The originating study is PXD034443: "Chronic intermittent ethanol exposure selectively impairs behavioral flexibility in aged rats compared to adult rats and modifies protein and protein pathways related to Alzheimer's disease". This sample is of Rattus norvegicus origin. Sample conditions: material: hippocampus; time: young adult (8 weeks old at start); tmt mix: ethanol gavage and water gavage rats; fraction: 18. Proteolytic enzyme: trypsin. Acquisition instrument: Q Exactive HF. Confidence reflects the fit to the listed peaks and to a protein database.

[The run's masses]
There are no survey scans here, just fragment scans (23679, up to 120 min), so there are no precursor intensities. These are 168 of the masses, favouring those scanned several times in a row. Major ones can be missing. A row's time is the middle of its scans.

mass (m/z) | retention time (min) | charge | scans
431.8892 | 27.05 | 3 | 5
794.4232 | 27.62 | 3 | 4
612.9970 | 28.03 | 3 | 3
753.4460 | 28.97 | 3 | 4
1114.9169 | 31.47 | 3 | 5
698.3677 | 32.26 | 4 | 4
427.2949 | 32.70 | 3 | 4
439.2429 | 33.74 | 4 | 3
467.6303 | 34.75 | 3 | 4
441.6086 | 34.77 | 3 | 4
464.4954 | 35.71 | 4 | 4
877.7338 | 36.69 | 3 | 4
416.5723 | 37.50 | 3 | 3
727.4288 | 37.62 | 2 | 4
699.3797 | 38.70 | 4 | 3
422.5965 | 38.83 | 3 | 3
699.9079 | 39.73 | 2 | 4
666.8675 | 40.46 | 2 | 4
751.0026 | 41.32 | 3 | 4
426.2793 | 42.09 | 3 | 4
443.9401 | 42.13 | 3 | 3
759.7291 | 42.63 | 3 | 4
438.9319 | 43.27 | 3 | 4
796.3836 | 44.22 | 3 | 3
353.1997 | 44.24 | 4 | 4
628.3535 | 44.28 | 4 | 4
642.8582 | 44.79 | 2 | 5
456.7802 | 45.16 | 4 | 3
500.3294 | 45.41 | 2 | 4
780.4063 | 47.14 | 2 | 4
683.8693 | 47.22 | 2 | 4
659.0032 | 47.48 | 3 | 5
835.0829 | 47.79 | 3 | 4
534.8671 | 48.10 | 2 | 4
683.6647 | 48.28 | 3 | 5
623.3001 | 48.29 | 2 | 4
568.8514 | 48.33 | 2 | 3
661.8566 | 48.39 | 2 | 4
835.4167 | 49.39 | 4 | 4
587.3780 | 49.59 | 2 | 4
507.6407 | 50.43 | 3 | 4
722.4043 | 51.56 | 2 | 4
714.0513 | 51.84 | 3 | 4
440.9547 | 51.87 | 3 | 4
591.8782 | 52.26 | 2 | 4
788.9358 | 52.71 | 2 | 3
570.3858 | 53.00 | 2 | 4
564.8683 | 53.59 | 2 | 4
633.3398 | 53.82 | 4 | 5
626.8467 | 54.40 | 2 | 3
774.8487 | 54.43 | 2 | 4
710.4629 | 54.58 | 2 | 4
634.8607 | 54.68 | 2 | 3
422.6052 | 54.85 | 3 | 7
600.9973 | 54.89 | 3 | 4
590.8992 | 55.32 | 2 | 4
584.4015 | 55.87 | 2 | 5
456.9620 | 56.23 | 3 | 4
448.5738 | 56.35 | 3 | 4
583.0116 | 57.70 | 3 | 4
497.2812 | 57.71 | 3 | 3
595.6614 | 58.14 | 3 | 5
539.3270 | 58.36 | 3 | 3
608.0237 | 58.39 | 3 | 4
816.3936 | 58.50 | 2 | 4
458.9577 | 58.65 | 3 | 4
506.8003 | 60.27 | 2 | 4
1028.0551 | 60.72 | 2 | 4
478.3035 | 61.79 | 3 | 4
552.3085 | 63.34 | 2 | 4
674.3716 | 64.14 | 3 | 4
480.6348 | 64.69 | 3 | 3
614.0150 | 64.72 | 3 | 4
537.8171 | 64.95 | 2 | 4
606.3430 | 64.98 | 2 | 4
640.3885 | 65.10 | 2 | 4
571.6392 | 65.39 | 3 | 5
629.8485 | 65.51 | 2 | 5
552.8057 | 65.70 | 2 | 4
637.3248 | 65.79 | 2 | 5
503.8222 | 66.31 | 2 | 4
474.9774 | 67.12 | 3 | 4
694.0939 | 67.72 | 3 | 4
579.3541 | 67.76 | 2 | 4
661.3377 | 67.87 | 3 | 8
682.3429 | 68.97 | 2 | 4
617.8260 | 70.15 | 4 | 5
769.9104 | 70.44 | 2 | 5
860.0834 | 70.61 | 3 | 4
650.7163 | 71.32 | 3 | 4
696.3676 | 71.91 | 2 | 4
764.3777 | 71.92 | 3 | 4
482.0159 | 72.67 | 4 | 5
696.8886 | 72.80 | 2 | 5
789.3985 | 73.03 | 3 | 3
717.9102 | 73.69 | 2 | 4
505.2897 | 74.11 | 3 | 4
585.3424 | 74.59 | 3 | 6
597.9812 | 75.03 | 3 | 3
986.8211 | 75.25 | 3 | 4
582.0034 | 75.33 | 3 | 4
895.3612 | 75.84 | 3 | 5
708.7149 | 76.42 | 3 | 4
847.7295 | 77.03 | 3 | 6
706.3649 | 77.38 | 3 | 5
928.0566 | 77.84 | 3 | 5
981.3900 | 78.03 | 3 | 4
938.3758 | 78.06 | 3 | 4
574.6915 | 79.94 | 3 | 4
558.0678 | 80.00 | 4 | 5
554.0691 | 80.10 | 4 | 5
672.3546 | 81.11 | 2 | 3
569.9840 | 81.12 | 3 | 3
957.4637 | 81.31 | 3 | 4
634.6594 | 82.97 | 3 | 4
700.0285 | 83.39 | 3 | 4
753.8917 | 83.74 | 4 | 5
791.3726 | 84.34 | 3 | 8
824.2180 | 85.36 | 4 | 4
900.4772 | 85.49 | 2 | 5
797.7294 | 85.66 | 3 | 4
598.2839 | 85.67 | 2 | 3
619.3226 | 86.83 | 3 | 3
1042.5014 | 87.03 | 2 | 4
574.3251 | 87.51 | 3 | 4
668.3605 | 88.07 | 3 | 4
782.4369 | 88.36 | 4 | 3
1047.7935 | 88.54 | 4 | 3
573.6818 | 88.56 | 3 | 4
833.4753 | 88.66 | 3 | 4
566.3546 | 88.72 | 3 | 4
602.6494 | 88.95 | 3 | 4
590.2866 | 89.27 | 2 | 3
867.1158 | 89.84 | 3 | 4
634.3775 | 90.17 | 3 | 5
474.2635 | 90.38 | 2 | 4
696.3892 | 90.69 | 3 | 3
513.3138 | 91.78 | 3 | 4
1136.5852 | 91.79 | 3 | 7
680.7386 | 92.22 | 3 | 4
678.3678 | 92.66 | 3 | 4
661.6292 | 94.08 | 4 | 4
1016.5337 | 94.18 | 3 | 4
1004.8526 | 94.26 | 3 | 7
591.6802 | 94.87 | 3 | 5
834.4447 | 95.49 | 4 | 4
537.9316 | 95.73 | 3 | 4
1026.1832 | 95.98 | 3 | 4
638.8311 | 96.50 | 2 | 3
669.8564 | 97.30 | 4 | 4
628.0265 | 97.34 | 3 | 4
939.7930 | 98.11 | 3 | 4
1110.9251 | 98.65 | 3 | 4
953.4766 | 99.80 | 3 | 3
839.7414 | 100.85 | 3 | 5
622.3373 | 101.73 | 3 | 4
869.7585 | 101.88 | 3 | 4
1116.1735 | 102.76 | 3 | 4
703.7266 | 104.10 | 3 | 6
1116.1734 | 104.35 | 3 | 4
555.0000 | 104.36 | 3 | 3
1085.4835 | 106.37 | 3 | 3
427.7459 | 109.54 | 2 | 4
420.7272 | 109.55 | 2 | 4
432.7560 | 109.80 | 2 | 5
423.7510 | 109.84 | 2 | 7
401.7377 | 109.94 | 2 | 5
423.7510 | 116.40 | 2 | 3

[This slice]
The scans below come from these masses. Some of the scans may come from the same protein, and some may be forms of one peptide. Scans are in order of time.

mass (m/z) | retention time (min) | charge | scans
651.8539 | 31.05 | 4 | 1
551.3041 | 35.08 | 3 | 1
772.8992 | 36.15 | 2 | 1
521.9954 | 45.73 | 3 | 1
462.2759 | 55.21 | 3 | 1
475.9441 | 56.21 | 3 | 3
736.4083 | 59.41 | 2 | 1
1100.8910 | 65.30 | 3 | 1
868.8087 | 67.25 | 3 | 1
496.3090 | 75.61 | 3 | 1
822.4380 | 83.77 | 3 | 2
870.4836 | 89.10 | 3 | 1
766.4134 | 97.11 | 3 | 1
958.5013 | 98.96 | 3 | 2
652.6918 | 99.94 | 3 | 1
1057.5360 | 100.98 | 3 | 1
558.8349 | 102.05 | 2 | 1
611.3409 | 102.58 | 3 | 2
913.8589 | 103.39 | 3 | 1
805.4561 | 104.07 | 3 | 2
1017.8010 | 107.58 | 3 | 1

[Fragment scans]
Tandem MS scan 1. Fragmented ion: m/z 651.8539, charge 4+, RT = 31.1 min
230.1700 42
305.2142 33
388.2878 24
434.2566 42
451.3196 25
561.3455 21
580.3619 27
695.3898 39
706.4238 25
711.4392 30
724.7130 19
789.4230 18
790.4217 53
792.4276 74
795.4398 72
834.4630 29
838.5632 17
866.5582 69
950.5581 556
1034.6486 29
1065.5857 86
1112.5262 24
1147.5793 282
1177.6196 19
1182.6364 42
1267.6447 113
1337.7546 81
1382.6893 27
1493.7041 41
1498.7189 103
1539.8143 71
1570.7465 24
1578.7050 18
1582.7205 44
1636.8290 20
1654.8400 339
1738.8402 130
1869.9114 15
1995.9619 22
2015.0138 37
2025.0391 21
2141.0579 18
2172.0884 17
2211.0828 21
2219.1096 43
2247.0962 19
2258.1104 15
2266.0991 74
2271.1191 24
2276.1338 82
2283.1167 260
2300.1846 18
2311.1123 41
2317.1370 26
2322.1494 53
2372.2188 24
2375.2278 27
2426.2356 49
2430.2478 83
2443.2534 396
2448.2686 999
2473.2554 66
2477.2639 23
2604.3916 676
Peak assignments: 451.3196 -> y1+ +K[TMTpro], 580.3619 -> y2+ +E, 695.3898 -> y3+ +D, 950.5581 -> y5+ +VR, 1065.5857 -> y6+ +D, 1267.6447 -> y8+ +SD, 1570.7465 -> y11+ +STD, 1738.8402 -> y13+ +PA, 434.2566 -> b1+ +[TMTpro]-E, 866.5582 -> b2+ +K[TMTpro], 1034.6486 -> b4+ +PA, 561.3455 -> b5++ +S, 1337.7546 -> b7+ +TD, 1539.8143 -> b9+ +SD, 1654.8400 -> b10+ +D, 2025.0391 -> b13+ +VRD, 834.4630 -> y4-NH3+, 1636.8290 -> b10-H2O+, 838.5632 -> a2+, 2604.3916 -> parent+, 305.2142 -> whole tag
First choice: [TMTpro]-EK[TMTpro]PASTDSDDVRDEK[TMTpro] (confident, 99%)

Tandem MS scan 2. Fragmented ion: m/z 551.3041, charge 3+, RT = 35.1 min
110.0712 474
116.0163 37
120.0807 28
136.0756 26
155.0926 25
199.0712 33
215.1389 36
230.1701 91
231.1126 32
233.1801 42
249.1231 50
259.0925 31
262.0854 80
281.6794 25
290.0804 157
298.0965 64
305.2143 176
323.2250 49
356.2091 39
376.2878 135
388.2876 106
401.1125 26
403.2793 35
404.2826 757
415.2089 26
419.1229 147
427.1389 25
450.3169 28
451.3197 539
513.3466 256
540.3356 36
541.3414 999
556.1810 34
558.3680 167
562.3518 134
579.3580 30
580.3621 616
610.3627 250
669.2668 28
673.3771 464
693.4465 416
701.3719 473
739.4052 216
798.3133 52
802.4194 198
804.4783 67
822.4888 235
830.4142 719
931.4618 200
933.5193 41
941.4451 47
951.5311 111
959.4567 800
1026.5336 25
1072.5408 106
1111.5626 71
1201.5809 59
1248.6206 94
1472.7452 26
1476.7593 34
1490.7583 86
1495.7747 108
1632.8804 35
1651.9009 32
Peak assignments: 451.3197 -> y1+ +K[TMTpro], 580.3621 -> y2+ +E, 693.4465 -> y3+ +L, 822.4888 -> y4+ +E, 951.5311 -> y5+ +E, 1111.5626 -> y6+ +C[Carbamidomethyl], 1248.6206 -> y7+ +H, 404.2826 -> b1+ +[TMTpro]-V, 541.3414 -> b2+ +H, 701.3719 -> b3+ +C[Carbamidomethyl], 830.4142 -> b4+ +E, 959.4567 -> b5+ +E, 1072.5408 -> b6+ +L, 1201.5809 -> b7+ +E, 562.3518 -> y2-H2O+, 281.6794 -> y2-H2O++, 804.4783 -> y4-H2O+, 933.5193 -> y5-H2O+, 941.4451 -> b5-H2O+, 376.2878 -> a1+, 513.3466 -> a2+, 673.3771 -> a3+, 802.4194 -> a4+, 931.4618 -> a5+, 1651.9009 -> parent+, 259.0925 -> internal-EE, 262.0854 -> internal-C[Carbamidomethyl]E-CO, 290.0804 -> internal-C[Carbamidomethyl]E, 298.0965 -> internal-HC[Carbamidomethyl], 401.1125 -> internal-C[Carbamidomethyl]EE-H2O, 419.1229 -> internal-C[Carbamidomethyl]EE, 427.1389 -> internal-HC[Carbamidomethyl]E, 556.1810 -> internal-HC[Carbamidomethyl]EE, 110.0712 -> H immonium, 305.2143 -> whole tag
First choice: [TMTpro]-VHC[Carbamidomethyl]EELEK[TMTpro] (confident, 99%)

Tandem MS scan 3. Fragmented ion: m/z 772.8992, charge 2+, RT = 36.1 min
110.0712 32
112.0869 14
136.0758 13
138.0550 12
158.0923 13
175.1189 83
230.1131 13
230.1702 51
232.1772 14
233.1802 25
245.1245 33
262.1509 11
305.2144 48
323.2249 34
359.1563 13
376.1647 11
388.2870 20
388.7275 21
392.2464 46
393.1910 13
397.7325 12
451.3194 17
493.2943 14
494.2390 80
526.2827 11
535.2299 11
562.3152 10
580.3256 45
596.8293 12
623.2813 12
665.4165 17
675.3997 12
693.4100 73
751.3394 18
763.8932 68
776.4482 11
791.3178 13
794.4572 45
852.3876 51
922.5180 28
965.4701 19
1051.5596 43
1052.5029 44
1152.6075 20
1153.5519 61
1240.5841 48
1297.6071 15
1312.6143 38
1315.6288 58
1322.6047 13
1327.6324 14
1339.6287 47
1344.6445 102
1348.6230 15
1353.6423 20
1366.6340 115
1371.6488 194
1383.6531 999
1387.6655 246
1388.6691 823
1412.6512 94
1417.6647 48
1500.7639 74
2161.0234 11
Peak assignments: 175.1189 -> y1+ +R, 262.1509 -> y2+ +S, 393.1910 -> y3+ +M, 494.2390 -> y4+ +T, 623.2813 -> y5+ +E, 751.3394 -> y6+ +Q, 852.3876 -> y7+ +T, 965.4701 -> y8+ +I, 1052.5029 -> y9+ +S, 1153.5519 -> y10+ +T, 392.2464 -> b1+ +[TMTpro]-S, 493.2943 -> b2+ +T, 580.3256 -> b3+ +S, 693.4100 -> b4+ +I, 794.4572 -> b5+ +T, 922.5180 -> b6+ +Q, 1051.5596 -> b7+ +E, 1152.6075 -> b8+ +T, 158.0923 -> y1-NH3+, 245.1245 -> y2-NH3+, 376.1647 -> y3-NH3+, 562.3152 -> b3-H2O+, 675.3997 -> b4-H2O+, 776.4482 -> b5-H2O+, 1353.6423 -> b10-NH3+, 665.4165 -> a4+, 763.8932 -> parent-H2O++, 359.1563 -> internal-TQE, 112.0869 -> R-NH3 immonium, 305.2144 -> whole tag
First choice: [TMTpro]-STSITQETMSR (confident, 99%)

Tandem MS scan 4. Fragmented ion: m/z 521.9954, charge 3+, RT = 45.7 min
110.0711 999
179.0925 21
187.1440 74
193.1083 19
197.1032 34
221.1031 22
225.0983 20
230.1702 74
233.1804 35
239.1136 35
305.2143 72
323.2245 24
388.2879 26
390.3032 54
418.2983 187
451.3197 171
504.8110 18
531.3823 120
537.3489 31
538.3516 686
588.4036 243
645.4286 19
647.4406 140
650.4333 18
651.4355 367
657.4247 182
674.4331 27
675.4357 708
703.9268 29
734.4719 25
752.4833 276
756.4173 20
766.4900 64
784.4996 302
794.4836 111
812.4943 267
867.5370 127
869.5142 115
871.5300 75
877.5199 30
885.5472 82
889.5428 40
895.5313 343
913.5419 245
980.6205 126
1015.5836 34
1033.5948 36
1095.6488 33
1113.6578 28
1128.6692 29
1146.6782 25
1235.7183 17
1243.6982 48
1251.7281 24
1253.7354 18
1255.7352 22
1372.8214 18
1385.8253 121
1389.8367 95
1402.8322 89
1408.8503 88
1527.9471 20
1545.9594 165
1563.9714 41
Peak assignments: 451.3197 -> y1+ +K[TMTpro], 538.3516 -> y2+ +S, 651.4355 -> y3+ +I, 752.4833 -> y4+ +T, 889.5428 -> y5+ +H, 1033.5948 -> y7+ +GS, 1146.6782 -> y8+ +I, 418.2983 -> b1+ +[TMTpro]-L, 531.3823 -> b2+ +I, 588.4036 -> b3+ +G, 675.4357 -> b4+ +S, 812.4943 -> b5+ +H, 913.5419 -> b6+ +T, 1113.6578 -> b8+ +IS, 734.4719 -> y4-H2O+, 871.5300 -> y5-H2O+, 1015.5836 -> y7-H2O+, 1128.6692 -> y8-H2O+, 657.4247 -> b4-H2O+, 794.4836 -> b5-H2O+, 895.5313 -> b6-H2O+, 504.8110 -> b7-H2O++, 1095.6488 -> b8-H2O+, 390.3032 -> a1+, 647.4406 -> a4+, 784.4996 -> a5+, 885.5472 -> a6+, 1563.9714 -> parent+, 197.1032 -> internal-SH-CO, 221.1031 -> internal-HT-H2O, 225.0983 -> internal-SH, 239.1136 -> internal-HT, 110.0711 -> H immonium, 305.2143 -> whole tag
First choice: [TMTpro]-LIGSHTISK[TMTpro] (confident, 99%)

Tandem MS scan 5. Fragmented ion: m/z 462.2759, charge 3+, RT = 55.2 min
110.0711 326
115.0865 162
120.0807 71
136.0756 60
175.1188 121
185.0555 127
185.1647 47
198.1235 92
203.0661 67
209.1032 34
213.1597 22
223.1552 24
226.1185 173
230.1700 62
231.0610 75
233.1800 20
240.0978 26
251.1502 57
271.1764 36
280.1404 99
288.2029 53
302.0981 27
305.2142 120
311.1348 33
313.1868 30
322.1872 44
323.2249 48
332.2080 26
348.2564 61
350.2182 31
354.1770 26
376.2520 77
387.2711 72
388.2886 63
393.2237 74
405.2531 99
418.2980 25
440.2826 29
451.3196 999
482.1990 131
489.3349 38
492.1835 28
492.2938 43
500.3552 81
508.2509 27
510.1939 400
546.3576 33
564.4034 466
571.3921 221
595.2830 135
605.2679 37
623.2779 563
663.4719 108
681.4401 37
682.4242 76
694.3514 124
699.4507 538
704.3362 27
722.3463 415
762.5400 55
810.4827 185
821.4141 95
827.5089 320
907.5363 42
Peak assignments: 451.3196 -> y1+ +K[TMTpro], 564.4034 -> y2+ +L, 663.4719 -> y3+ +V, 762.5400 -> y4+ +V, 231.0610 -> b2+ +DD, 302.0981 -> b3+ +A, 510.1939 -> b5+ +AH, 623.2779 -> b6+ +L, 722.3463 -> b7+ +V, 821.4141 -> b8+ +V, 492.1835 -> b5-H2O+, 605.2679 -> b6-H2O+, 704.3362 -> b7-H2O+, 203.0661 -> a2+, 482.1990 -> a5+, 595.2830 -> a6+, 694.3514 -> a7+, 185.1647 -> internal-LV-CO, 209.1032 -> internal-AH, 213.1597 -> internal-LV, 223.1552 -> internal-HL-CO, 251.1502 -> internal-HL, 280.1404 -> internal-AAH, 322.1872 -> internal-AHL, 350.2182 -> internal-HLV, 393.2237 -> internal-AAHL, 110.0711 -> H immonium, 305.2142 -> whole tag
First choice: DDAAHLVVLK[TMTpro] (confident, 99%)

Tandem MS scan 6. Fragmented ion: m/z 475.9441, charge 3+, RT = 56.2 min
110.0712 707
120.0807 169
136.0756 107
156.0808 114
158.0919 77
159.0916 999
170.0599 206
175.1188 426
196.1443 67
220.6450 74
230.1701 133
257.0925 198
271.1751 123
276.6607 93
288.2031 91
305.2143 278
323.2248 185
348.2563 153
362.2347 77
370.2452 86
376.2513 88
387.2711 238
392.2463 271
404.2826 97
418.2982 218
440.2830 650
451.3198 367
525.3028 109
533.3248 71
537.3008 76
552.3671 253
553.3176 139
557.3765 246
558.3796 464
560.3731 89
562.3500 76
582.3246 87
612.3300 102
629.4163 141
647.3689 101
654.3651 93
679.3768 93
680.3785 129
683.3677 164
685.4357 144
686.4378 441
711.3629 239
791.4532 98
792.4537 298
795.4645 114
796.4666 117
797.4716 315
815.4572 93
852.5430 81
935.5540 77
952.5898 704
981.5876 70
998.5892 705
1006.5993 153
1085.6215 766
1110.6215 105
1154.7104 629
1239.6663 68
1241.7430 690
Peak assignments: 175.1188 -> y1+ +R, 288.2031 -> y2+ +L, 387.2711 -> y3+ +V, 557.3765 -> y5+ +GI, 685.4357 -> y7+ +GA, 158.0919 -> y1-NH3+, 271.1751 -> y2-NH3+, 370.2452 -> y3-NH3+, 136.0756 -> Y immonium, 159.0916 -> W immonium, 305.2143 -> whole tag
First choice: [TMTpro]-WSYGAGIVLR (confident, 98%)

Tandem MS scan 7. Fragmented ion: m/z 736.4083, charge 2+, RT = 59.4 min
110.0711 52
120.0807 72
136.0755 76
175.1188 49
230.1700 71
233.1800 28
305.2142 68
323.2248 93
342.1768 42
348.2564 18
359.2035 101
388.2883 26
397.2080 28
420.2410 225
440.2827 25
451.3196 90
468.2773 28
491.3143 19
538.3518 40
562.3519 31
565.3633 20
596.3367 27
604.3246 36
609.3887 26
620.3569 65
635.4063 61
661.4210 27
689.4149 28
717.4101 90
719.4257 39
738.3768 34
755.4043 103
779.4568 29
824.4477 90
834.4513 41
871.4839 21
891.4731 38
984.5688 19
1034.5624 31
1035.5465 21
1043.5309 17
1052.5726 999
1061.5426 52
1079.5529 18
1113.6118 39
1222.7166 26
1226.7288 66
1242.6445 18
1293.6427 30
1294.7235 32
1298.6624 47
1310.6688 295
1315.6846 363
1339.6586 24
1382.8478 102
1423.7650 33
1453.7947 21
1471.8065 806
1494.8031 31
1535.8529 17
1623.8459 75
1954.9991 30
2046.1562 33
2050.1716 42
Peak assignments: 175.1188 -> y1+ +R, 359.2035 -> y3+ +PS, 755.4043 -> y7+, 1052.5726 -> y10+ +PSL, 420.2410 -> b1+ +[TMTpro]-D, 604.3246 -> b3+ +PS, 717.4101 -> b4+ +L, 871.4839 -> b6+ +PG, 984.5688 -> b7+ +L, 1113.6118 -> b8+ +E, 342.1768 -> y3-NH3+, 738.3768 -> y7-NH3+, 1034.5624 -> y10-H2O+, 1035.5465 -> y10-NH3+, 689.4149 -> a4+, 1471.8065 -> parent+, 397.2080 -> internal-PGLE, 305.2142 -> whole tag
First choice: [TMTpro]-DPSLPGLEPSR (confident, 99%)

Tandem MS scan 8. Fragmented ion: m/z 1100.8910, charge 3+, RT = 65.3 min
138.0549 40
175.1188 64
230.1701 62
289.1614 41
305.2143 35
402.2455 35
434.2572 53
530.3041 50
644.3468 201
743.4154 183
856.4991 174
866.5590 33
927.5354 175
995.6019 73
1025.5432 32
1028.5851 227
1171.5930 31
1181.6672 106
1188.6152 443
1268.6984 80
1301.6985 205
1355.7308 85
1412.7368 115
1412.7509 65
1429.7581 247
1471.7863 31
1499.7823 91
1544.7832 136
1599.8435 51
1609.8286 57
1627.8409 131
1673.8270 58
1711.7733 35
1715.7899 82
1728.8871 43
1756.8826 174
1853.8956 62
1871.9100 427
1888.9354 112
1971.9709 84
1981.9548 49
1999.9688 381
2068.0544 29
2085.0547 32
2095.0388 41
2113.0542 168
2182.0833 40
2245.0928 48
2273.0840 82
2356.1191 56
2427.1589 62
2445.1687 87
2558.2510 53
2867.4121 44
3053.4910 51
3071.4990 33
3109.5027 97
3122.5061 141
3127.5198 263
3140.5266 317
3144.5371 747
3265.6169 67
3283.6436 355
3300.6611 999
Peak assignments: 175.1188 -> y1+ +R, 289.1614 -> y2+ +N, 402.2455 -> y3+ +L, 530.3041 -> y4+ +Q, 644.3468 -> y5+ +N, 743.4154 -> y6+ +V, 856.4991 -> y7+ +L, 927.5354 -> y8+ +A, 1028.5851 -> y9+ +T, 1188.6152 -> y10+ +C[Carbamidomethyl], 1301.6985 -> y11+ +L, 1429.7581 -> y12+ +Q, 1544.7832 -> y13+ +D, 1673.8270 -> y14+ +E, 2867.4121 -> y23+, 434.2572 -> b1+ +[TMTpro]-E, 866.5590 -> b2+ +K[TMTpro], 995.6019 -> b3+ +E, 1181.6672 -> b5+ +GE, 1268.6984 -> b6+ +S, 1355.7308 -> b7+ +S, 1412.7509 -> b8+ +G, 1499.7823 -> b9+ +S, 1627.8409 -> b10+ +Q, 1756.8826 -> b11+ +E, 1871.9100 -> b12+ +D, 1999.9688 -> b13+ +Q, 2113.0542 -> b14+ +L, 2273.0840 -> b15+ +C[Carbamidomethyl], 2445.1687 -> b17+ +TA, 2558.2510 -> b18+ +L, 1171.5930 -> y10-NH3+, 1412.7368 -> y12-NH3+, 1609.8286 -> b10-H2O+, 1853.8956 -> b12-H2O+, 1981.9548 -> b13-H2O+, 2095.0388 -> b14-H2O+, 2356.1191 -> b16-H2O+, 2427.1589 -> b17-H2O+, 3109.5027 -> b23-NH3+, 1471.7863 -> a9+, 1599.8435 -> a10+, 1728.8871 -> a11+, 1971.9709 -> a13+, 2085.0547 -> a14+, 2245.0928 -> a15+, 3300.6611 -> parent+, 305.2143 -> whole tag
First choice: [TMTpro]-EK[TMTpro]EGESSGSQEDQLC[Carbamidomethyl]TALVNQLNR (confident, 99%)

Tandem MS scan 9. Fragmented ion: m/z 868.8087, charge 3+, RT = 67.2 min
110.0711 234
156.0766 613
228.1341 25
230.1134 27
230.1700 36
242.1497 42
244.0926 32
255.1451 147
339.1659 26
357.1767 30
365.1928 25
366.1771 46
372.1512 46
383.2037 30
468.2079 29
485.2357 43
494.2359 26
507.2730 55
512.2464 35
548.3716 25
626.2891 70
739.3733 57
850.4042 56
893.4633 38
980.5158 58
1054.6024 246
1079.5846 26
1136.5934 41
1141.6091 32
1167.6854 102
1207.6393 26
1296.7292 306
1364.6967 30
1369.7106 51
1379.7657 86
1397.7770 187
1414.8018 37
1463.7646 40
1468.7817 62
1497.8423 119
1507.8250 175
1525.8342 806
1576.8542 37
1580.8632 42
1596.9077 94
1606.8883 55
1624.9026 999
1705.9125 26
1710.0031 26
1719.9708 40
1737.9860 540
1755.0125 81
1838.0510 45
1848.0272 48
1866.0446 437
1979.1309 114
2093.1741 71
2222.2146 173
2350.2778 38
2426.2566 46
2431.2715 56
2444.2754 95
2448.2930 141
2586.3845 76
Peak assignments: 156.0766 -> y1+ +H, 255.1451 -> y2+ +V, 383.2037 -> y3+ +Q, 512.2464 -> y4+ +E, 626.2891 -> y5+ +N, 739.3733 -> y6+ +L, 980.5158 -> y8+ +IQ, 1079.5846 -> y9+ +V, 1207.6393 -> y10+ +Q, 507.2730 -> b2+ +[TMTpro]-SD, 1054.6024 -> b4+ +K[TMTpro]D, 1167.6854 -> b5+ +L, 1296.7292 -> b6+ +E, 1397.7770 -> b7+ +T, 1525.8342 -> b8+ +Q, 1624.9026 -> b9+ +V, 1737.9860 -> b10+ +I, 1866.0446 -> b11+ +Q, 1979.1309 -> b12+ +L, 2093.1741 -> b13+ +N, 2222.2146 -> b14+ +E, 2350.2778 -> b15+ +Q, 365.1928 -> y3-H2O+, 366.1771 -> y3-NH3+, 494.2359 -> y4-H2O+, 850.4042 -> y7-NH3+, 1379.7657 -> b7-H2O+, 1507.8250 -> b8-H2O+, 1606.8883 -> b9-H2O+, 1719.9708 -> b10-H2O+, 1848.0272 -> b11-H2O+, 1497.8423 -> a8+, 1596.9077 -> a9+, 1710.0031 -> a10+, 1838.0510 -> a11+, 228.1341 -> internal-QV, 230.1134 -> internal-TQ, 242.1497 -> internal-IQ, 244.0926 -> internal-NE, 339.1659 -> internal-LNE-H2O, 357.1767 -> internal-LNE, 372.1512 -> internal-NEQ, 485.2357 -> internal-QLNE, 110.0711 -> H immonium
First choice: [TMTpro]-SDK[TMTpro]DLETQVIQLNEQVH (confident, 99%)

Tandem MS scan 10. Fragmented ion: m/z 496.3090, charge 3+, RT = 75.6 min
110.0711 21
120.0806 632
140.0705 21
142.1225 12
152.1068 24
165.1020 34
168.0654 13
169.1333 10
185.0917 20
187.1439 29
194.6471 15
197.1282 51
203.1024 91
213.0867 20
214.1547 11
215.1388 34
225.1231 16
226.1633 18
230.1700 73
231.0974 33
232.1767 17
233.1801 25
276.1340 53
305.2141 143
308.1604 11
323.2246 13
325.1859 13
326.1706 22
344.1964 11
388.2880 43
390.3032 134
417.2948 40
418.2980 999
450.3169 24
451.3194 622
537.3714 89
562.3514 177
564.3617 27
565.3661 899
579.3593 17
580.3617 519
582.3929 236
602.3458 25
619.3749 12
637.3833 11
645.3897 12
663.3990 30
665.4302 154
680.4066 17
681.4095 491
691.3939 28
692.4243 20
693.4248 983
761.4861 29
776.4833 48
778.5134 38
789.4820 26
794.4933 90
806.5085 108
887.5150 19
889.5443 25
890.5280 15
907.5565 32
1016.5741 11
Peak assignments: 451.3194 -> y1+ +K[TMTpro], 226.1633 -> y1++, 580.3617 -> y2+ +E, 681.4095 -> y3+ +T, 794.4933 -> y4+ +L, 418.2980 -> b1+ +[TMTpro]-L, 565.3661 -> b2+ +F, 693.4248 -> b3+ +Q, 806.5085 -> b4+ +L, 907.5565 -> b5+ +T, 562.3514 -> y2-H2O+, 663.3990 -> y3-H2O+, 776.4833 -> y4-H2O+, 789.4820 -> b4-NH3+, 889.5443 -> b5-H2O+, 890.5280 -> b5-NH3+, 390.3032 -> a1+, 537.3714 -> a2+, 665.4302 -> a3+, 778.5134 -> a4+, 187.1439 -> internal-LT-CO, 197.1282 -> internal-LT-H2O, 203.1024 -> internal-TE-CO, 213.0867 -> internal-TE-H2O, 215.1388 -> internal-LT, 231.0974 -> internal-TE, 276.1340 -> internal-FQ, 120.0806 -> F immonium, 305.2141 -> whole tag
First choice: [TMTpro]-LFQLTEK[TMTpro] (confident, 99%)

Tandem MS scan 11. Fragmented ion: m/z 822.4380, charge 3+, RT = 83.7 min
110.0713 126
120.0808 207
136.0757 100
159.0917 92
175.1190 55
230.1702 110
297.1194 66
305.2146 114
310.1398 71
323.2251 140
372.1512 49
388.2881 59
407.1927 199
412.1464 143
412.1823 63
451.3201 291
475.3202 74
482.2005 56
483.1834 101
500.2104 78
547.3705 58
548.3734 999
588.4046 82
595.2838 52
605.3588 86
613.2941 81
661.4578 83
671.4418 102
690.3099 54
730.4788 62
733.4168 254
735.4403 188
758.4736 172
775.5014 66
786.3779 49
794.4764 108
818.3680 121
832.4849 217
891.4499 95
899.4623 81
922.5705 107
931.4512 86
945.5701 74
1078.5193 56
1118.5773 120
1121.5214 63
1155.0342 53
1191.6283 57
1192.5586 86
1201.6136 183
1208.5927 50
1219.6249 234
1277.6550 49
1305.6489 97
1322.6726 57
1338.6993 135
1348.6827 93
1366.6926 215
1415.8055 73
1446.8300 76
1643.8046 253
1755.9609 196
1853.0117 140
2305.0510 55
Peak assignments: 451.3201 -> y1+ +K[TMTpro], 548.3734 -> y2+ +P, 661.4578 -> y3+ +L, 775.5014 -> y4+ +N, 922.5705 -> y5+ +F, 1446.8300 -> y10+, 1755.9609 -> y13+ +PPD, 1853.0117 -> y14+ +P, 500.2104 -> b5+, 613.2941 -> b6+ +I, 758.4736 -> y4-NH3+, 297.1194 -> b3-NH3+, 412.1464 -> b4-NH3+, 482.2005 -> b5-H2O+, 483.1834 -> b5-NH3+, 595.2838 -> b6-H2O+, 310.1398 -> internal-PPD, 372.1512 -> internal-GQDA, 407.1927 -> internal-PPPD, 412.1823 -> internal-PGEQ, 120.0808 -> F immonium, 305.2146 -> whole tag
First choice: QGQDAIPPPDPGEQIFNLPK[TMTpro] (probable, 90%)

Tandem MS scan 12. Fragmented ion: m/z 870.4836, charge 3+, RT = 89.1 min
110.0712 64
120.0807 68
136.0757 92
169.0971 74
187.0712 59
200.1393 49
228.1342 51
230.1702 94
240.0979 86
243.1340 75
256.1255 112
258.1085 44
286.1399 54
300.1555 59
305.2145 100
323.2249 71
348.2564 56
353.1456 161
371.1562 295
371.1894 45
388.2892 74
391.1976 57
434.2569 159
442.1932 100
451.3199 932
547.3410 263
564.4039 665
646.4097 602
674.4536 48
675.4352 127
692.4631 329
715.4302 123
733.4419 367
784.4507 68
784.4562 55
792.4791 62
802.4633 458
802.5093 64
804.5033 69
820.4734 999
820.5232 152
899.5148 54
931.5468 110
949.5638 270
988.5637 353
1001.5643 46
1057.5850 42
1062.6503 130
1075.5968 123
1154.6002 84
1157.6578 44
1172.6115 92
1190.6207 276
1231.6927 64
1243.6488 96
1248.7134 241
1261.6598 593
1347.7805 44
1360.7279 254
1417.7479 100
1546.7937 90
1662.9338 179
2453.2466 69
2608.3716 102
Peak assignments: 451.3199 -> y1+ +K[TMTpro], 564.4039 -> y2+ +L, 692.4631 -> y3+ +Q, 820.5232 -> y4+ +Q, 949.5638 -> y5+ +E, 1062.6503 -> y6+ +L, 1248.7134 -> y8+ +GE, 1347.7805 -> y9+ +V, 434.2569 -> b1+ +[TMTpro]-E, 547.3410 -> b2+ +I, 646.4097 -> b3+ +V, 733.4419 -> b4+ +S, 820.4734 -> b5+ +S, 988.5637 -> b7+ +PA, 1075.5968 -> b8+ +S, 1190.6207 -> b9+ +D, 1261.6598 -> b10+ +A, 1360.7279 -> b11+ +V, 1417.7479 -> b12+ +G, 1546.7937 -> b13+ +E, 674.4536 -> y3-H2O+, 675.4352 -> y3-NH3+, 802.5093 -> y4-H2O+, 931.5468 -> y5-H2O+, 1231.6927 -> y8-NH3+, 715.4302 -> b4-H2O+, 802.4633 -> b5-H2O+, 899.5148 -> b6-H2O+, 1057.5850 -> b8-H2O+, 1172.6115 -> b9-H2O+, 1243.6488 -> b10-H2O+, 792.4791 -> a5+, 169.0971 -> internal-PA, 187.0712 -> internal-DA, 228.1342 -> internal-AVG, 240.0979 -> internal-EQ-H2O, 243.1340 -> internal-EL, 258.1085 -> internal-EQ, 286.1399 -> internal-DAV, 300.1555 -> internal-GEL, 371.1562 -> internal-PASD, 371.1894 -> internal-LEQ, 442.1932 -> internal-PASDA, 305.2145 -> whole tag
First choice: [TMTpro]-EIVSSPASDAVGELEQQLK[TMTpro] as its M+1 isotope (confident, 99%)

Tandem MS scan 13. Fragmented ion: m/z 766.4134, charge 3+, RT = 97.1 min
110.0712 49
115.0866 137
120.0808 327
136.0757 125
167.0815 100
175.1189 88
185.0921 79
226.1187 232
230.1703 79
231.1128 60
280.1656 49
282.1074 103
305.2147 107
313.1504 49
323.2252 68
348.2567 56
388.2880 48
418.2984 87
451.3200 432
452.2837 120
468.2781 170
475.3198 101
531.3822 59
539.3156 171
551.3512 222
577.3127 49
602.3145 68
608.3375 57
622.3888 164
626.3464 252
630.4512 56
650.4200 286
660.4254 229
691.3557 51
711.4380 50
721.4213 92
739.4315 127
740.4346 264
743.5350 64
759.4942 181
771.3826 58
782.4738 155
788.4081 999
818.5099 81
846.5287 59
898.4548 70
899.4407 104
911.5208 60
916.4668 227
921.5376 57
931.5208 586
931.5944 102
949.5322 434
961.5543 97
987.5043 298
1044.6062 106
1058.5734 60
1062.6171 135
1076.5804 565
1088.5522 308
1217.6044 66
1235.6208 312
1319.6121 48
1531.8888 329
Peak assignments: 175.1189 -> y1+ +R, 577.3127 -> y5+, 691.3557 -> y6+ +N, 788.4081 -> y7+ +P, 916.4668 -> y8+ +Q, 987.5043 -> y9+ +A, 1088.5522 -> y10+ +T, 1235.6208 -> y11+ +F, 452.2837 -> b1+ +[TMTpro]-F, 551.3512 -> b2+ +V, 650.4200 -> b3+ +V, 949.5322 -> b6+ +DPS, 1062.6171 -> b7+ +I, 771.3826 -> y7-NH3+, 898.4548 -> y8-H2O+, 899.4407 -> y8-NH3+, 1217.6044 -> y11-H2O+, 931.5208 -> b6-H2O+, 1044.6062 -> b7-H2O+, 921.5376 -> a6+, 167.0815 -> internal-PS-H2O, 185.0921 -> internal-PS, 226.1187 -> internal-QP, 313.1504 -> internal-PNT, 120.0808 -> F immonium, 305.2147 -> whole tag
First choice: [TMTpro]-FVVDPSIFTAQPNTMLGR (confident, 99%)

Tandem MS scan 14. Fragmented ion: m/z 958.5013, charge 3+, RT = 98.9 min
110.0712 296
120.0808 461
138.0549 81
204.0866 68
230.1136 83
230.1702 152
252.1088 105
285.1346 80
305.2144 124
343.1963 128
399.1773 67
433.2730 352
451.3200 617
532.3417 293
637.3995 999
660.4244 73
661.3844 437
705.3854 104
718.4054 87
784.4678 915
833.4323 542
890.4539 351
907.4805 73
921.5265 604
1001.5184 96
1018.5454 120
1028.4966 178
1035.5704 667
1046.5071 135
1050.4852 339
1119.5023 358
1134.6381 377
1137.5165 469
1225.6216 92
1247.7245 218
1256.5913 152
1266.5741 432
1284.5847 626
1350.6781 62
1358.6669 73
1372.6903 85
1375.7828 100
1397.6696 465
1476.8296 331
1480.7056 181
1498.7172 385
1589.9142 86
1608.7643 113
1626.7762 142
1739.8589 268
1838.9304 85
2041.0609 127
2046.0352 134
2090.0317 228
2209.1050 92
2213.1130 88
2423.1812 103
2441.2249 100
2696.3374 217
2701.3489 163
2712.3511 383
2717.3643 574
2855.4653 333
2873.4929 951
Peak assignments: 451.3200 -> y1+ +K[TMTpro], 637.3995 -> y2+ +W, 784.4678 -> y3+ +F, 921.5265 -> y4+ +H, 1035.5704 -> y5+ +N, 1134.6381 -> y6+ +V, 1247.7245 -> y7+ +L, 1375.7828 -> y8+ +Q, 1476.8296 -> y9+ +T, 1589.9142 -> y10+ +I, 2041.0609 -> y14+, 2213.1130 -> y16+ +GD, 2441.2249 -> y18+ +VE, 433.2730 -> b1+ +[TMTpro]-Q, 532.3417 -> b2+ +V, 661.3844 -> b3+ +E, 718.4054 -> b4+ +G, 833.4323 -> b5+ +D, 890.4539 -> b6+ +G, 1050.4852 -> b7+ +C[Carbamidomethyl], 1137.5165 -> b8+ +S, 1284.5847 -> b9+ +F, 1397.6696 -> b10+ +I, 1498.7172 -> b11+ +T, 1626.7762 -> b12+ +Q, 1739.8589 -> b13+ +L, 1838.9304 -> b14+ +V, 2090.0317 -> b16+ +NH, 2423.1812 -> b18+ +FW, 1018.5454 -> y5-NH3+, 1119.5023 -> b8-H2O+, 1266.5741 -> b9-H2O+, 1480.7056 -> b11-H2O+, 1608.7643 -> b12-H2O+, 1256.5913 -> a9+, 2873.4929 -> parent+, 230.1136 -> internal-TQ, 252.1088 -> internal-NH, 285.1346 -> internal-HF, 343.1963 -> internal-ITQ, 399.1773 -> internal-NHF, 110.0712 -> H immonium, 120.0808 -> F immonium, 305.2144 -> whole tag
First choice: [TMTpro]-QVEGDGC[Carbamidomethyl]SFITQLVNHFWK[TMTpro] (confident, 99%)

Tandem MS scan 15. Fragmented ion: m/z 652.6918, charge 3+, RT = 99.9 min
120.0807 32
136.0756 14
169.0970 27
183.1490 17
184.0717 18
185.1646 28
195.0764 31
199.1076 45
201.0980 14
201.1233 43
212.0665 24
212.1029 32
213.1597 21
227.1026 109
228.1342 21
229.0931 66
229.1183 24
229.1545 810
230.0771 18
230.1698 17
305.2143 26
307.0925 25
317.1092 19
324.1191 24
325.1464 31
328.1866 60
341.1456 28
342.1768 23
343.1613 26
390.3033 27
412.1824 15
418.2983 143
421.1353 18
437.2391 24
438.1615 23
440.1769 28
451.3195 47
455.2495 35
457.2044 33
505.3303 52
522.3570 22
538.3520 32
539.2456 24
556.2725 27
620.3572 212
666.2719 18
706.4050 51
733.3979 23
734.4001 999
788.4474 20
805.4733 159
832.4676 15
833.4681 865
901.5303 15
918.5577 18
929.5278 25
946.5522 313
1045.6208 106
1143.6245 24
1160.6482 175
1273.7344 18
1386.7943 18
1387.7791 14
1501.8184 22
Peak assignments: 229.1545 -> y2+ +PL, 455.2495 -> y4+ +PE, 418.2983 -> b1+ +[TMTpro]-I, 505.3303 -> b2+ +S, 620.3572 -> b3+ +D, 734.4001 -> b4+ +N, 833.4681 -> b5+ +V, 946.5522 -> b6+ +L, 1045.6208 -> b7+ +V, 1160.6482 -> b8+ +D, 1273.7344 -> b9+ +I, 1387.7791 -> b10+ +N, 1501.8184 -> b11+ +N, 437.2391 -> y4-H2O+, 929.5278 -> b6-NH3+, 1143.6245 -> b8-NH3+, 390.3033 -> a1+, 706.4050 -> a4+, 805.4733 -> a5+, 918.5577 -> a6+, 185.1646 -> internal-VL-CO, 199.1076 -> internal-PE-CO, 201.0980 -> internal-NN-CO, 201.1233 -> internal-DI-CO, 212.1029 -> internal-NP, 213.1597 -> internal-VL, 227.1026 -> internal-PE, 228.1342 -> internal-IN, 229.0931 -> internal-NN, 229.1183 -> internal-DI, 230.0771 -> internal-DN, 317.1092 -> internal-SDN, 328.1866 -> internal-LVD, 341.1456 -> internal-NPE, 342.1768 -> internal-INN, 343.1613 -> internal-DIN, 457.2044 -> internal-DINN, 305.2143 -> whole tag
First choice: [TMTpro]-ISDNVLVDINNPEPL (confident, 99%)

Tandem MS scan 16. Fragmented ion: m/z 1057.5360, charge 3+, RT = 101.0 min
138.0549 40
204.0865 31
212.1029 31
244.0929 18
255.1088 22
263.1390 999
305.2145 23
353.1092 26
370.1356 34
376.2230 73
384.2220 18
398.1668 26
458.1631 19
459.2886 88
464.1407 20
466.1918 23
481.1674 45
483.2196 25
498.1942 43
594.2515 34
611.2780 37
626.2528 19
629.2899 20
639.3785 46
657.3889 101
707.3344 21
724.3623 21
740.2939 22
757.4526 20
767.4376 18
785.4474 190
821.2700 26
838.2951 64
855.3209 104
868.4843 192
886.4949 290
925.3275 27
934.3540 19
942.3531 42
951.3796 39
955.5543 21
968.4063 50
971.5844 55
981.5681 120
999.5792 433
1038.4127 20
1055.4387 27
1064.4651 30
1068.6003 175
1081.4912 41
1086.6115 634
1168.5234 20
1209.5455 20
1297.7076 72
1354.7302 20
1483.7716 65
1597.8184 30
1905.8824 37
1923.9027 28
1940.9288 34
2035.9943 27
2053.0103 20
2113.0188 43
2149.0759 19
Peak assignments: 263.1390 -> y2+ +PF, 376.2230 -> y3+ +I, 459.2886 -> b2+ +[TMTpro]-PG, 657.3889 -> b4+ +PT, 785.4474 -> b5+ +Q, 886.4949 -> b6+ +T, 999.5792 -> b7+ +L, 1086.6115 -> b8+ +S, 1297.7076 -> b10+ +PN, 1354.7302 -> b11+ +G, 1483.7716 -> b12+ +E, 1597.8184 -> b13+ +N, 1940.9288 -> b16+ +NND, 639.3785 -> b4-H2O+, 767.4376 -> b5-H2O+, 868.4843 -> b6-H2O+, 981.5681 -> b7-H2O+, 1068.6003 -> b8-H2O+, 1923.9027 -> b16-NH3+, 2035.9943 -> b17-H2O+, 2149.0759 -> b18-H2O+, 757.4526 -> a5+, 971.5844 -> a7+, 212.1029 -> internal-PN, 244.0929 -> internal-EN, 398.1668 -> internal-PNGE, 458.1631 -> internal-NNND, 626.2528 -> internal-PNGENN, 305.2145 -> whole tag
First choice: [TMTpro]-PGPTQTLSPNGENNNDIIQDNGTIIPF (confident, 98%)

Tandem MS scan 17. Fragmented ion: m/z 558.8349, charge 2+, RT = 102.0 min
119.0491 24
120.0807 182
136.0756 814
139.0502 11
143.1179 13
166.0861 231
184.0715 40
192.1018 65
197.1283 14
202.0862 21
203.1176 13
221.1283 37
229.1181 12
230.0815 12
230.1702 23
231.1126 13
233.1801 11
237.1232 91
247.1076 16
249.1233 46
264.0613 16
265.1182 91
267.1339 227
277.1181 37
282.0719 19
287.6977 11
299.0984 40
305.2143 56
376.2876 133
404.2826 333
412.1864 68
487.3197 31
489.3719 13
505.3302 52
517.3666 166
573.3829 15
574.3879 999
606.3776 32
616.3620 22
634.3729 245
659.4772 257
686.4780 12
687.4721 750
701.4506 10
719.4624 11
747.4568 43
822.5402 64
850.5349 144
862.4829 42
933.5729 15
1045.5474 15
Peak assignments: 166.0861 -> y1+ +F, 267.1339 -> y2+ +T, 404.2826 -> b1+ +[TMTpro]-V, 517.3666 -> b2+ +L, 574.3879 -> b3+ +G, 687.4721 -> b4+ +I, 850.5349 -> b5+ +Y, 249.1233 -> y2-H2O+, 412.1864 -> y3-H2O+, 933.5729 -> b6-H2O+, 376.2876 -> a1+, 489.3719 -> a2+, 659.4772 -> a4+, 822.5402 -> a5+, 237.1232 -> internal-YT-CO, 247.1076 -> internal-YT-H2O, 265.1182 -> internal-YT, 120.0807 -> F immonium, 136.0756 -> Y immonium, 305.2143 -> whole tag
First choice: [TMTpro]-VLGIYTF (confident, 99%)

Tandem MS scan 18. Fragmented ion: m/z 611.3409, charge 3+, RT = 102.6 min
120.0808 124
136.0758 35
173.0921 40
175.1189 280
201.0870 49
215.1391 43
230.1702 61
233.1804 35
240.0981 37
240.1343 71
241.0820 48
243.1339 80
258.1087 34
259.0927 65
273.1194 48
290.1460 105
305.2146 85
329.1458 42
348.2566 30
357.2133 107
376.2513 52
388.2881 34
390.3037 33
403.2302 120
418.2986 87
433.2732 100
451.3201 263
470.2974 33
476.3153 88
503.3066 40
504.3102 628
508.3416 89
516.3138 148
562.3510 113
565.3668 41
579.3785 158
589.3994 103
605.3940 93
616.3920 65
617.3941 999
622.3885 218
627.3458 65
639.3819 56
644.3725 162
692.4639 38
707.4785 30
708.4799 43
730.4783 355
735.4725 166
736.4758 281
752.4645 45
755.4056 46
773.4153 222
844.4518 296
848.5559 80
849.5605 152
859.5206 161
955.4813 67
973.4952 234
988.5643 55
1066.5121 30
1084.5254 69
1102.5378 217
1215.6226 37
Peak assignments: 175.1189 -> y1+ +R, 290.1460 -> y2+ +D, 403.2302 -> y3+ +L, 516.3138 -> y4+ +L, 644.3725 -> y5+ +Q, 773.4153 -> y6+ +E, 844.4518 -> y7+ +A, 973.4952 -> y8+ +E, 1102.5378 -> y9+ +E, 1215.6226 -> y10+ +L, 376.2513 -> b1+ +[TMTpro]-A, 433.2732 -> b2+ +G, 504.3102 -> b3+ +A, 617.3941 -> b4+ +L, 730.4783 -> b5+ +L, 859.5206 -> b6+ +E, 988.5643 -> b7+ +E, 273.1194 -> y2-NH3+, 627.3458 -> y5-NH3+, 755.4056 -> y6-H2O+, 955.4813 -> y8-H2O+, 1084.5254 -> y9-H2O+, 348.2566 -> a1+, 476.3153 -> a3+, 589.3994 -> a4+, 173.0921 -> internal-EA-CO, 201.0870 -> internal-EA, 215.1391 -> internal-LE-CO, 240.0981 -> internal-EQ-H2O, 241.0820 -> internal-EE-H2O, 243.1339 -> internal-LE, 258.1087 -> internal-EQ, 259.0927 -> internal-EE, 329.1458 -> internal-AEQ, 305.2146 -> whole tag
First choice: [TMTpro]-AGALLEEAEQLLDR (confident, 99%)

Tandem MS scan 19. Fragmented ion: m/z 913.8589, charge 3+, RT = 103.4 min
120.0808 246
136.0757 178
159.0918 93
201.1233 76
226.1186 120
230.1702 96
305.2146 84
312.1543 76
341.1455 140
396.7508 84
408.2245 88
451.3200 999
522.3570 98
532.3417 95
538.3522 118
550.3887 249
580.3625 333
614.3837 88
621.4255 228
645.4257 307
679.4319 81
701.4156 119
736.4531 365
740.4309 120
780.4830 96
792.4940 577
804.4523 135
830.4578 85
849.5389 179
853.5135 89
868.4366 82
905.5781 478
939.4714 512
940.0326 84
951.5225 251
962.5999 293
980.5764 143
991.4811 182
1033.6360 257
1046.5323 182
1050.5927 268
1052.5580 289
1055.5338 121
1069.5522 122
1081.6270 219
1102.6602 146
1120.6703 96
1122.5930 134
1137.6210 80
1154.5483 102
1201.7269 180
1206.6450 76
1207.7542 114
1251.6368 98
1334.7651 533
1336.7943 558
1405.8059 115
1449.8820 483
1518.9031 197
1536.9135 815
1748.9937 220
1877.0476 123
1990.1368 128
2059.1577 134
Peak assignments: 451.3200 -> y1+ +K[TMTpro], 550.3887 -> y2+ +V, 621.4255 -> y3+ +A, 736.4531 -> y4+ +D, 849.5389 -> y5+ +I, 980.5764 -> y6+ +M, 1081.6270 -> y7+ +T, 1405.8059 -> y11+, 532.3417 -> b2+ +[TMTpro]-LN, 645.4257 -> b3+ +L, 792.4940 -> b4+ +F, 905.5781 -> b5+ +I, 962.5999 -> b6+ +G, 1033.6360 -> b7+ +A, 1120.6703 -> b8+ +S, 1334.7651 -> b10+ +VD, 1102.6602 -> b8-H2O+, 1201.7269 -> b9-H2O+, 201.1233 -> internal-VT, 226.1186 -> internal-PAG, 312.1543 -> internal-VDP, 341.1455 -> internal-DPAG, 120.0808 -> F immonium, 305.2146 -> whole tag
First choice: [TMTpro]-LNLFIGASVDPAGVTMIDAVK[TMTpro] (confident, 99%)
Probable co-eluting peptide: [TMTpro]-TAFDEAIAELDTLSEESYK[TMTpro] (3+), giving 614.3837 -> y2+, 701.4156 -> y3+, 830.4578 -> y4+, 868.4366 -> b5+, 939.4714 -> b6+, 1046.5323 -> y6+, 1052.5580 -> b7+

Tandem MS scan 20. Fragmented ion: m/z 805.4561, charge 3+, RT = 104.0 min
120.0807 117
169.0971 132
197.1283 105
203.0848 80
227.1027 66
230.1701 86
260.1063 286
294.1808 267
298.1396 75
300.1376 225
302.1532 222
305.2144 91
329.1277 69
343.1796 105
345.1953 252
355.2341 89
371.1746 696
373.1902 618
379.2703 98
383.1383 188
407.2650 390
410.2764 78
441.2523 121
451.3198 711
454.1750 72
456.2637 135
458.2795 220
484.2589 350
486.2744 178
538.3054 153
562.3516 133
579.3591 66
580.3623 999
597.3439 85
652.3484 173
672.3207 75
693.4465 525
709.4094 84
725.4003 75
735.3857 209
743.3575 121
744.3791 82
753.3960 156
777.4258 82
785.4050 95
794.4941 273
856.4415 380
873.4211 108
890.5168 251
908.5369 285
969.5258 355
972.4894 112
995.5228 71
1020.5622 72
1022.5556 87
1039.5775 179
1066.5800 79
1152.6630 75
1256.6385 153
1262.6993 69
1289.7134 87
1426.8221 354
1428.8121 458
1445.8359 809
Peak assignments: 451.3198 -> y1+ +K[TMTpro], 580.3623 -> y2+ +E, 693.4465 -> y3+ +L, 794.4941 -> y4+ +T, 908.5369 -> y5+ +N, 1039.5775 -> y6+ +M, 1152.6630 -> y7+ +I, 1445.8359 -> y10+ +PPV, 302.1532 -> b3+ +IGM, 373.1902 -> b4+ +A, 486.2744 -> b5+ +I, 785.4050 -> b8+ +PAM, 856.4415 -> b9+ +A, 969.5258 -> b10+ +I, 1066.5800 -> b11+ +P, 1262.6993 -> b13+ +PV, 562.3516 -> y2-H2O+, 1022.5556 -> y6-NH3+, 1428.8121 -> y10-NH3+, 345.1953 -> a4+, 458.2795 -> a5+, 169.0971 -> internal-PA, 197.1283 -> internal-PV, 203.0848 -> internal-MA, 260.1063 -> internal-GMA, 294.1808 -> internal-PPV, 300.1376 -> internal-PAM, 371.1746 -> internal-PAMA, 407.2650 -> internal-IPPV, 441.2523 -> internal-PVIM, 484.2589 -> internal-PAMAI, 538.3054 -> internal-PPVIM, 652.3484 -> internal-PPVIMN, 305.2144 -> whole tag
First choice: IGMAIPAMAIPPVIMNTLEK[TMTpro] (confident, 99%)

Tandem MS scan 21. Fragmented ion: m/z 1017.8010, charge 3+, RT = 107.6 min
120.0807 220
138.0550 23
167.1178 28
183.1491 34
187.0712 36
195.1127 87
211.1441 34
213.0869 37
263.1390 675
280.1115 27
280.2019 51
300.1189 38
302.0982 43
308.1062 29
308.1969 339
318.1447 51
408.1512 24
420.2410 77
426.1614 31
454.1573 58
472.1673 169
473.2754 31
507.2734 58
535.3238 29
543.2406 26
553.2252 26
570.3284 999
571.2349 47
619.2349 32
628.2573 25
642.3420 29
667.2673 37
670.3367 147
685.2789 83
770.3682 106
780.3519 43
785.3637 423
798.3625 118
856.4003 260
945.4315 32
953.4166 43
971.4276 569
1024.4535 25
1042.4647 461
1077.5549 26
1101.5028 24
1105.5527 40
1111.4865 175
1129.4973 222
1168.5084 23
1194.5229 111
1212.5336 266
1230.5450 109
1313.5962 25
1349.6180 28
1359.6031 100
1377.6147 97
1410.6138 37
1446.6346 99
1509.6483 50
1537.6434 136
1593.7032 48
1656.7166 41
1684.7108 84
Peak assignments: 263.1390 -> y2+ +PF, 473.2754 -> y4+ +PL, 570.3284 -> y5+ +P, 420.2410 -> b1+ +[TMTpro]-D, 507.2734 -> b2+ +S, 670.3367 -> b3+ +Y, 785.3637 -> b4+ +D, 856.4003 -> b5+ +A, 971.4276 -> b6+ +D, 1042.4647 -> b7+ +A, 1129.4973 -> b8+ +S, 1230.5450 -> b9+ +T, 1377.6147 -> b10+ +F, 1537.6434 -> b11+ +C[Carbamidomethyl], 1684.7108 -> b12+ +F, 953.4166 -> b6-H2O+, 1024.4535 -> b7-H2O+, 1111.4865 -> b8-H2O+, 1212.5336 -> b9-H2O+, 1359.6031 -> b10-H2O+, 642.3420 -> a3+, 1101.5028 -> a8+, 1349.6180 -> a10+, 1509.6483 -> a11+, 1656.7166 -> a12+, 167.1178 -> internal-PP-CO, 183.1491 -> internal-LP-CO, 187.0712 -> internal-DA, 195.1127 -> internal-PP, 211.1441 -> internal-LP, 213.0869 -> internal-PD, 280.1115 -> internal-FC[Carbamidomethyl]-CO, 300.1189 -> internal-PDS, 302.0982 -> internal-DAD, 308.1062 -> internal-FC[Carbamidomethyl], 308.1969 -> internal-LPP, 472.1673 -> internal-PDSGD, 571.2349 -> internal-PDSGDV, 120.0807 -> F immonium
First choice: [TMTpro]-DSYDADASTFC[Carbamidomethyl]FPDSGDVGGLPPLPF (confident, 99%)

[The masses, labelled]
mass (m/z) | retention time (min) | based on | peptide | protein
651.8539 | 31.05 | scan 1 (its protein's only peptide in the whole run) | [TMTpro]-EK[TMTpro]PASTDSDDVRDEK[TMTpro] | G6pdx (rests on one peptide)
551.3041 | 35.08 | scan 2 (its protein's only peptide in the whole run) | [TMTpro]-VHC[Carbamidomethyl]EELEK[TMTpro] | Hook1 (rests on one peptide)
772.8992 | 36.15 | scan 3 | [TMTpro]-STSITQETMSR | Mapre2
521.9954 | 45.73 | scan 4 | [TMTpro]-LIGSHTISK[TMTpro] | Ubr4
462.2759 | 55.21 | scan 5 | DDAAHLVVLK[TMTpro] | Ccm2
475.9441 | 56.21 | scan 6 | [TMTpro]-WSYGAGIVLR | Samm50
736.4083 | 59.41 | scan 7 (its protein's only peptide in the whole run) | [TMTpro]-DPSLPGLEPSR | Acad10 (rests on one peptide)
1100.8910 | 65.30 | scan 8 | [TMTpro]-EK[TMTpro]EGESSGSQEDQLC[Carbamidomethyl]TALVNQLNR | Ubr4
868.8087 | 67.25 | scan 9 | [TMTpro]-SDK[TMTpro]DLETQVIQLNEQVH | Mapre2
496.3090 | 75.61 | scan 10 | [TMTpro]-LFQLTEK[TMTpro] | Ubr4
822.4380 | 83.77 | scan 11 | QGQDAIPPPDPGEQIFNLPK[TMTpro] | Mapre2
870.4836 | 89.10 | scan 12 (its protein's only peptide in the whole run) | [TMTpro]-EIVSSPASDAVGELEQQLK[TMTpro] as its M+1 isotope | Hook1 (rests on one peptide)
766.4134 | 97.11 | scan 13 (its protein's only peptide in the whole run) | [TMTpro]-FVVDPSIFTAQPNTMLGR | Btbd10 (rests on one peptide)
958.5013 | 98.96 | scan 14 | [TMTpro]-QVEGDGC[Carbamidomethyl]SFITQLVNHFWK[TMTpro] | Ubr4
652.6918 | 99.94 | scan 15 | [TMTpro]-ISDNVLVDINNPEPL | Cct5
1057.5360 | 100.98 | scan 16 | [TMTpro]-PGPTQTLSPNGENNNDIIQDNGTIIPF | Mapre2
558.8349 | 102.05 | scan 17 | [TMTpro]-VLGIYTF | Ubr4
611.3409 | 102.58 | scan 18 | [TMTpro]-AGALLEEAEQLLDR | Cct5
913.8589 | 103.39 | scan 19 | [TMTpro]-LNLFIGASVDPAGVTMIDAVK[TMTpro] | Ubr4
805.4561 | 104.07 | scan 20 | IGMAIPAMAIPPVIMNTLEK[TMTpro] | Sfxn3
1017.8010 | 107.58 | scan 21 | [TMTpro]-DSYDADASTFC[Carbamidomethyl]FPDSGDVGGLPPLPF | Ccm2

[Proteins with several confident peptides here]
- Scans 2 and 12: 2 peptides of Hook microtubule-tethering protein 1 (Hook1, A0ABK0LH30). These scans cover residues 168-186 and 278-285 of its 733 residues.
- Scans 3, 9, 11 and 16: 4 peptides of Microtubule-associated protein RP/EB family member 2 (Mapre2, Q3B8Q0). These scans cover residues 2-28, 49-59, 173-192 and 235-251 of its 326 residues.
- Scans 4, 8, 10, 14, 17 and 19: 6 peptides of E3 ubiquitin-protein ligase UBR4 (Ubr4, Q2TL32). These scans cover residues 1435-1441, 2401-2421, 2613-2631, 3389-3412, 3576-3584 and 4863-4869 of its 5194 residues.
- Scans 5 and 21: 2 peptides of CCM2 scaffold protein (Ccm2, A0A8I5ZT10). These scans cover residues 183-192 and 295-320 of its 489 residues.
- Scans 15 and 18: 2 peptides of T-complex protein 1 subunit epsilon (Cct5, Q68FQ0). These scans cover residues 113-126 and 151-165 of its 541 residues.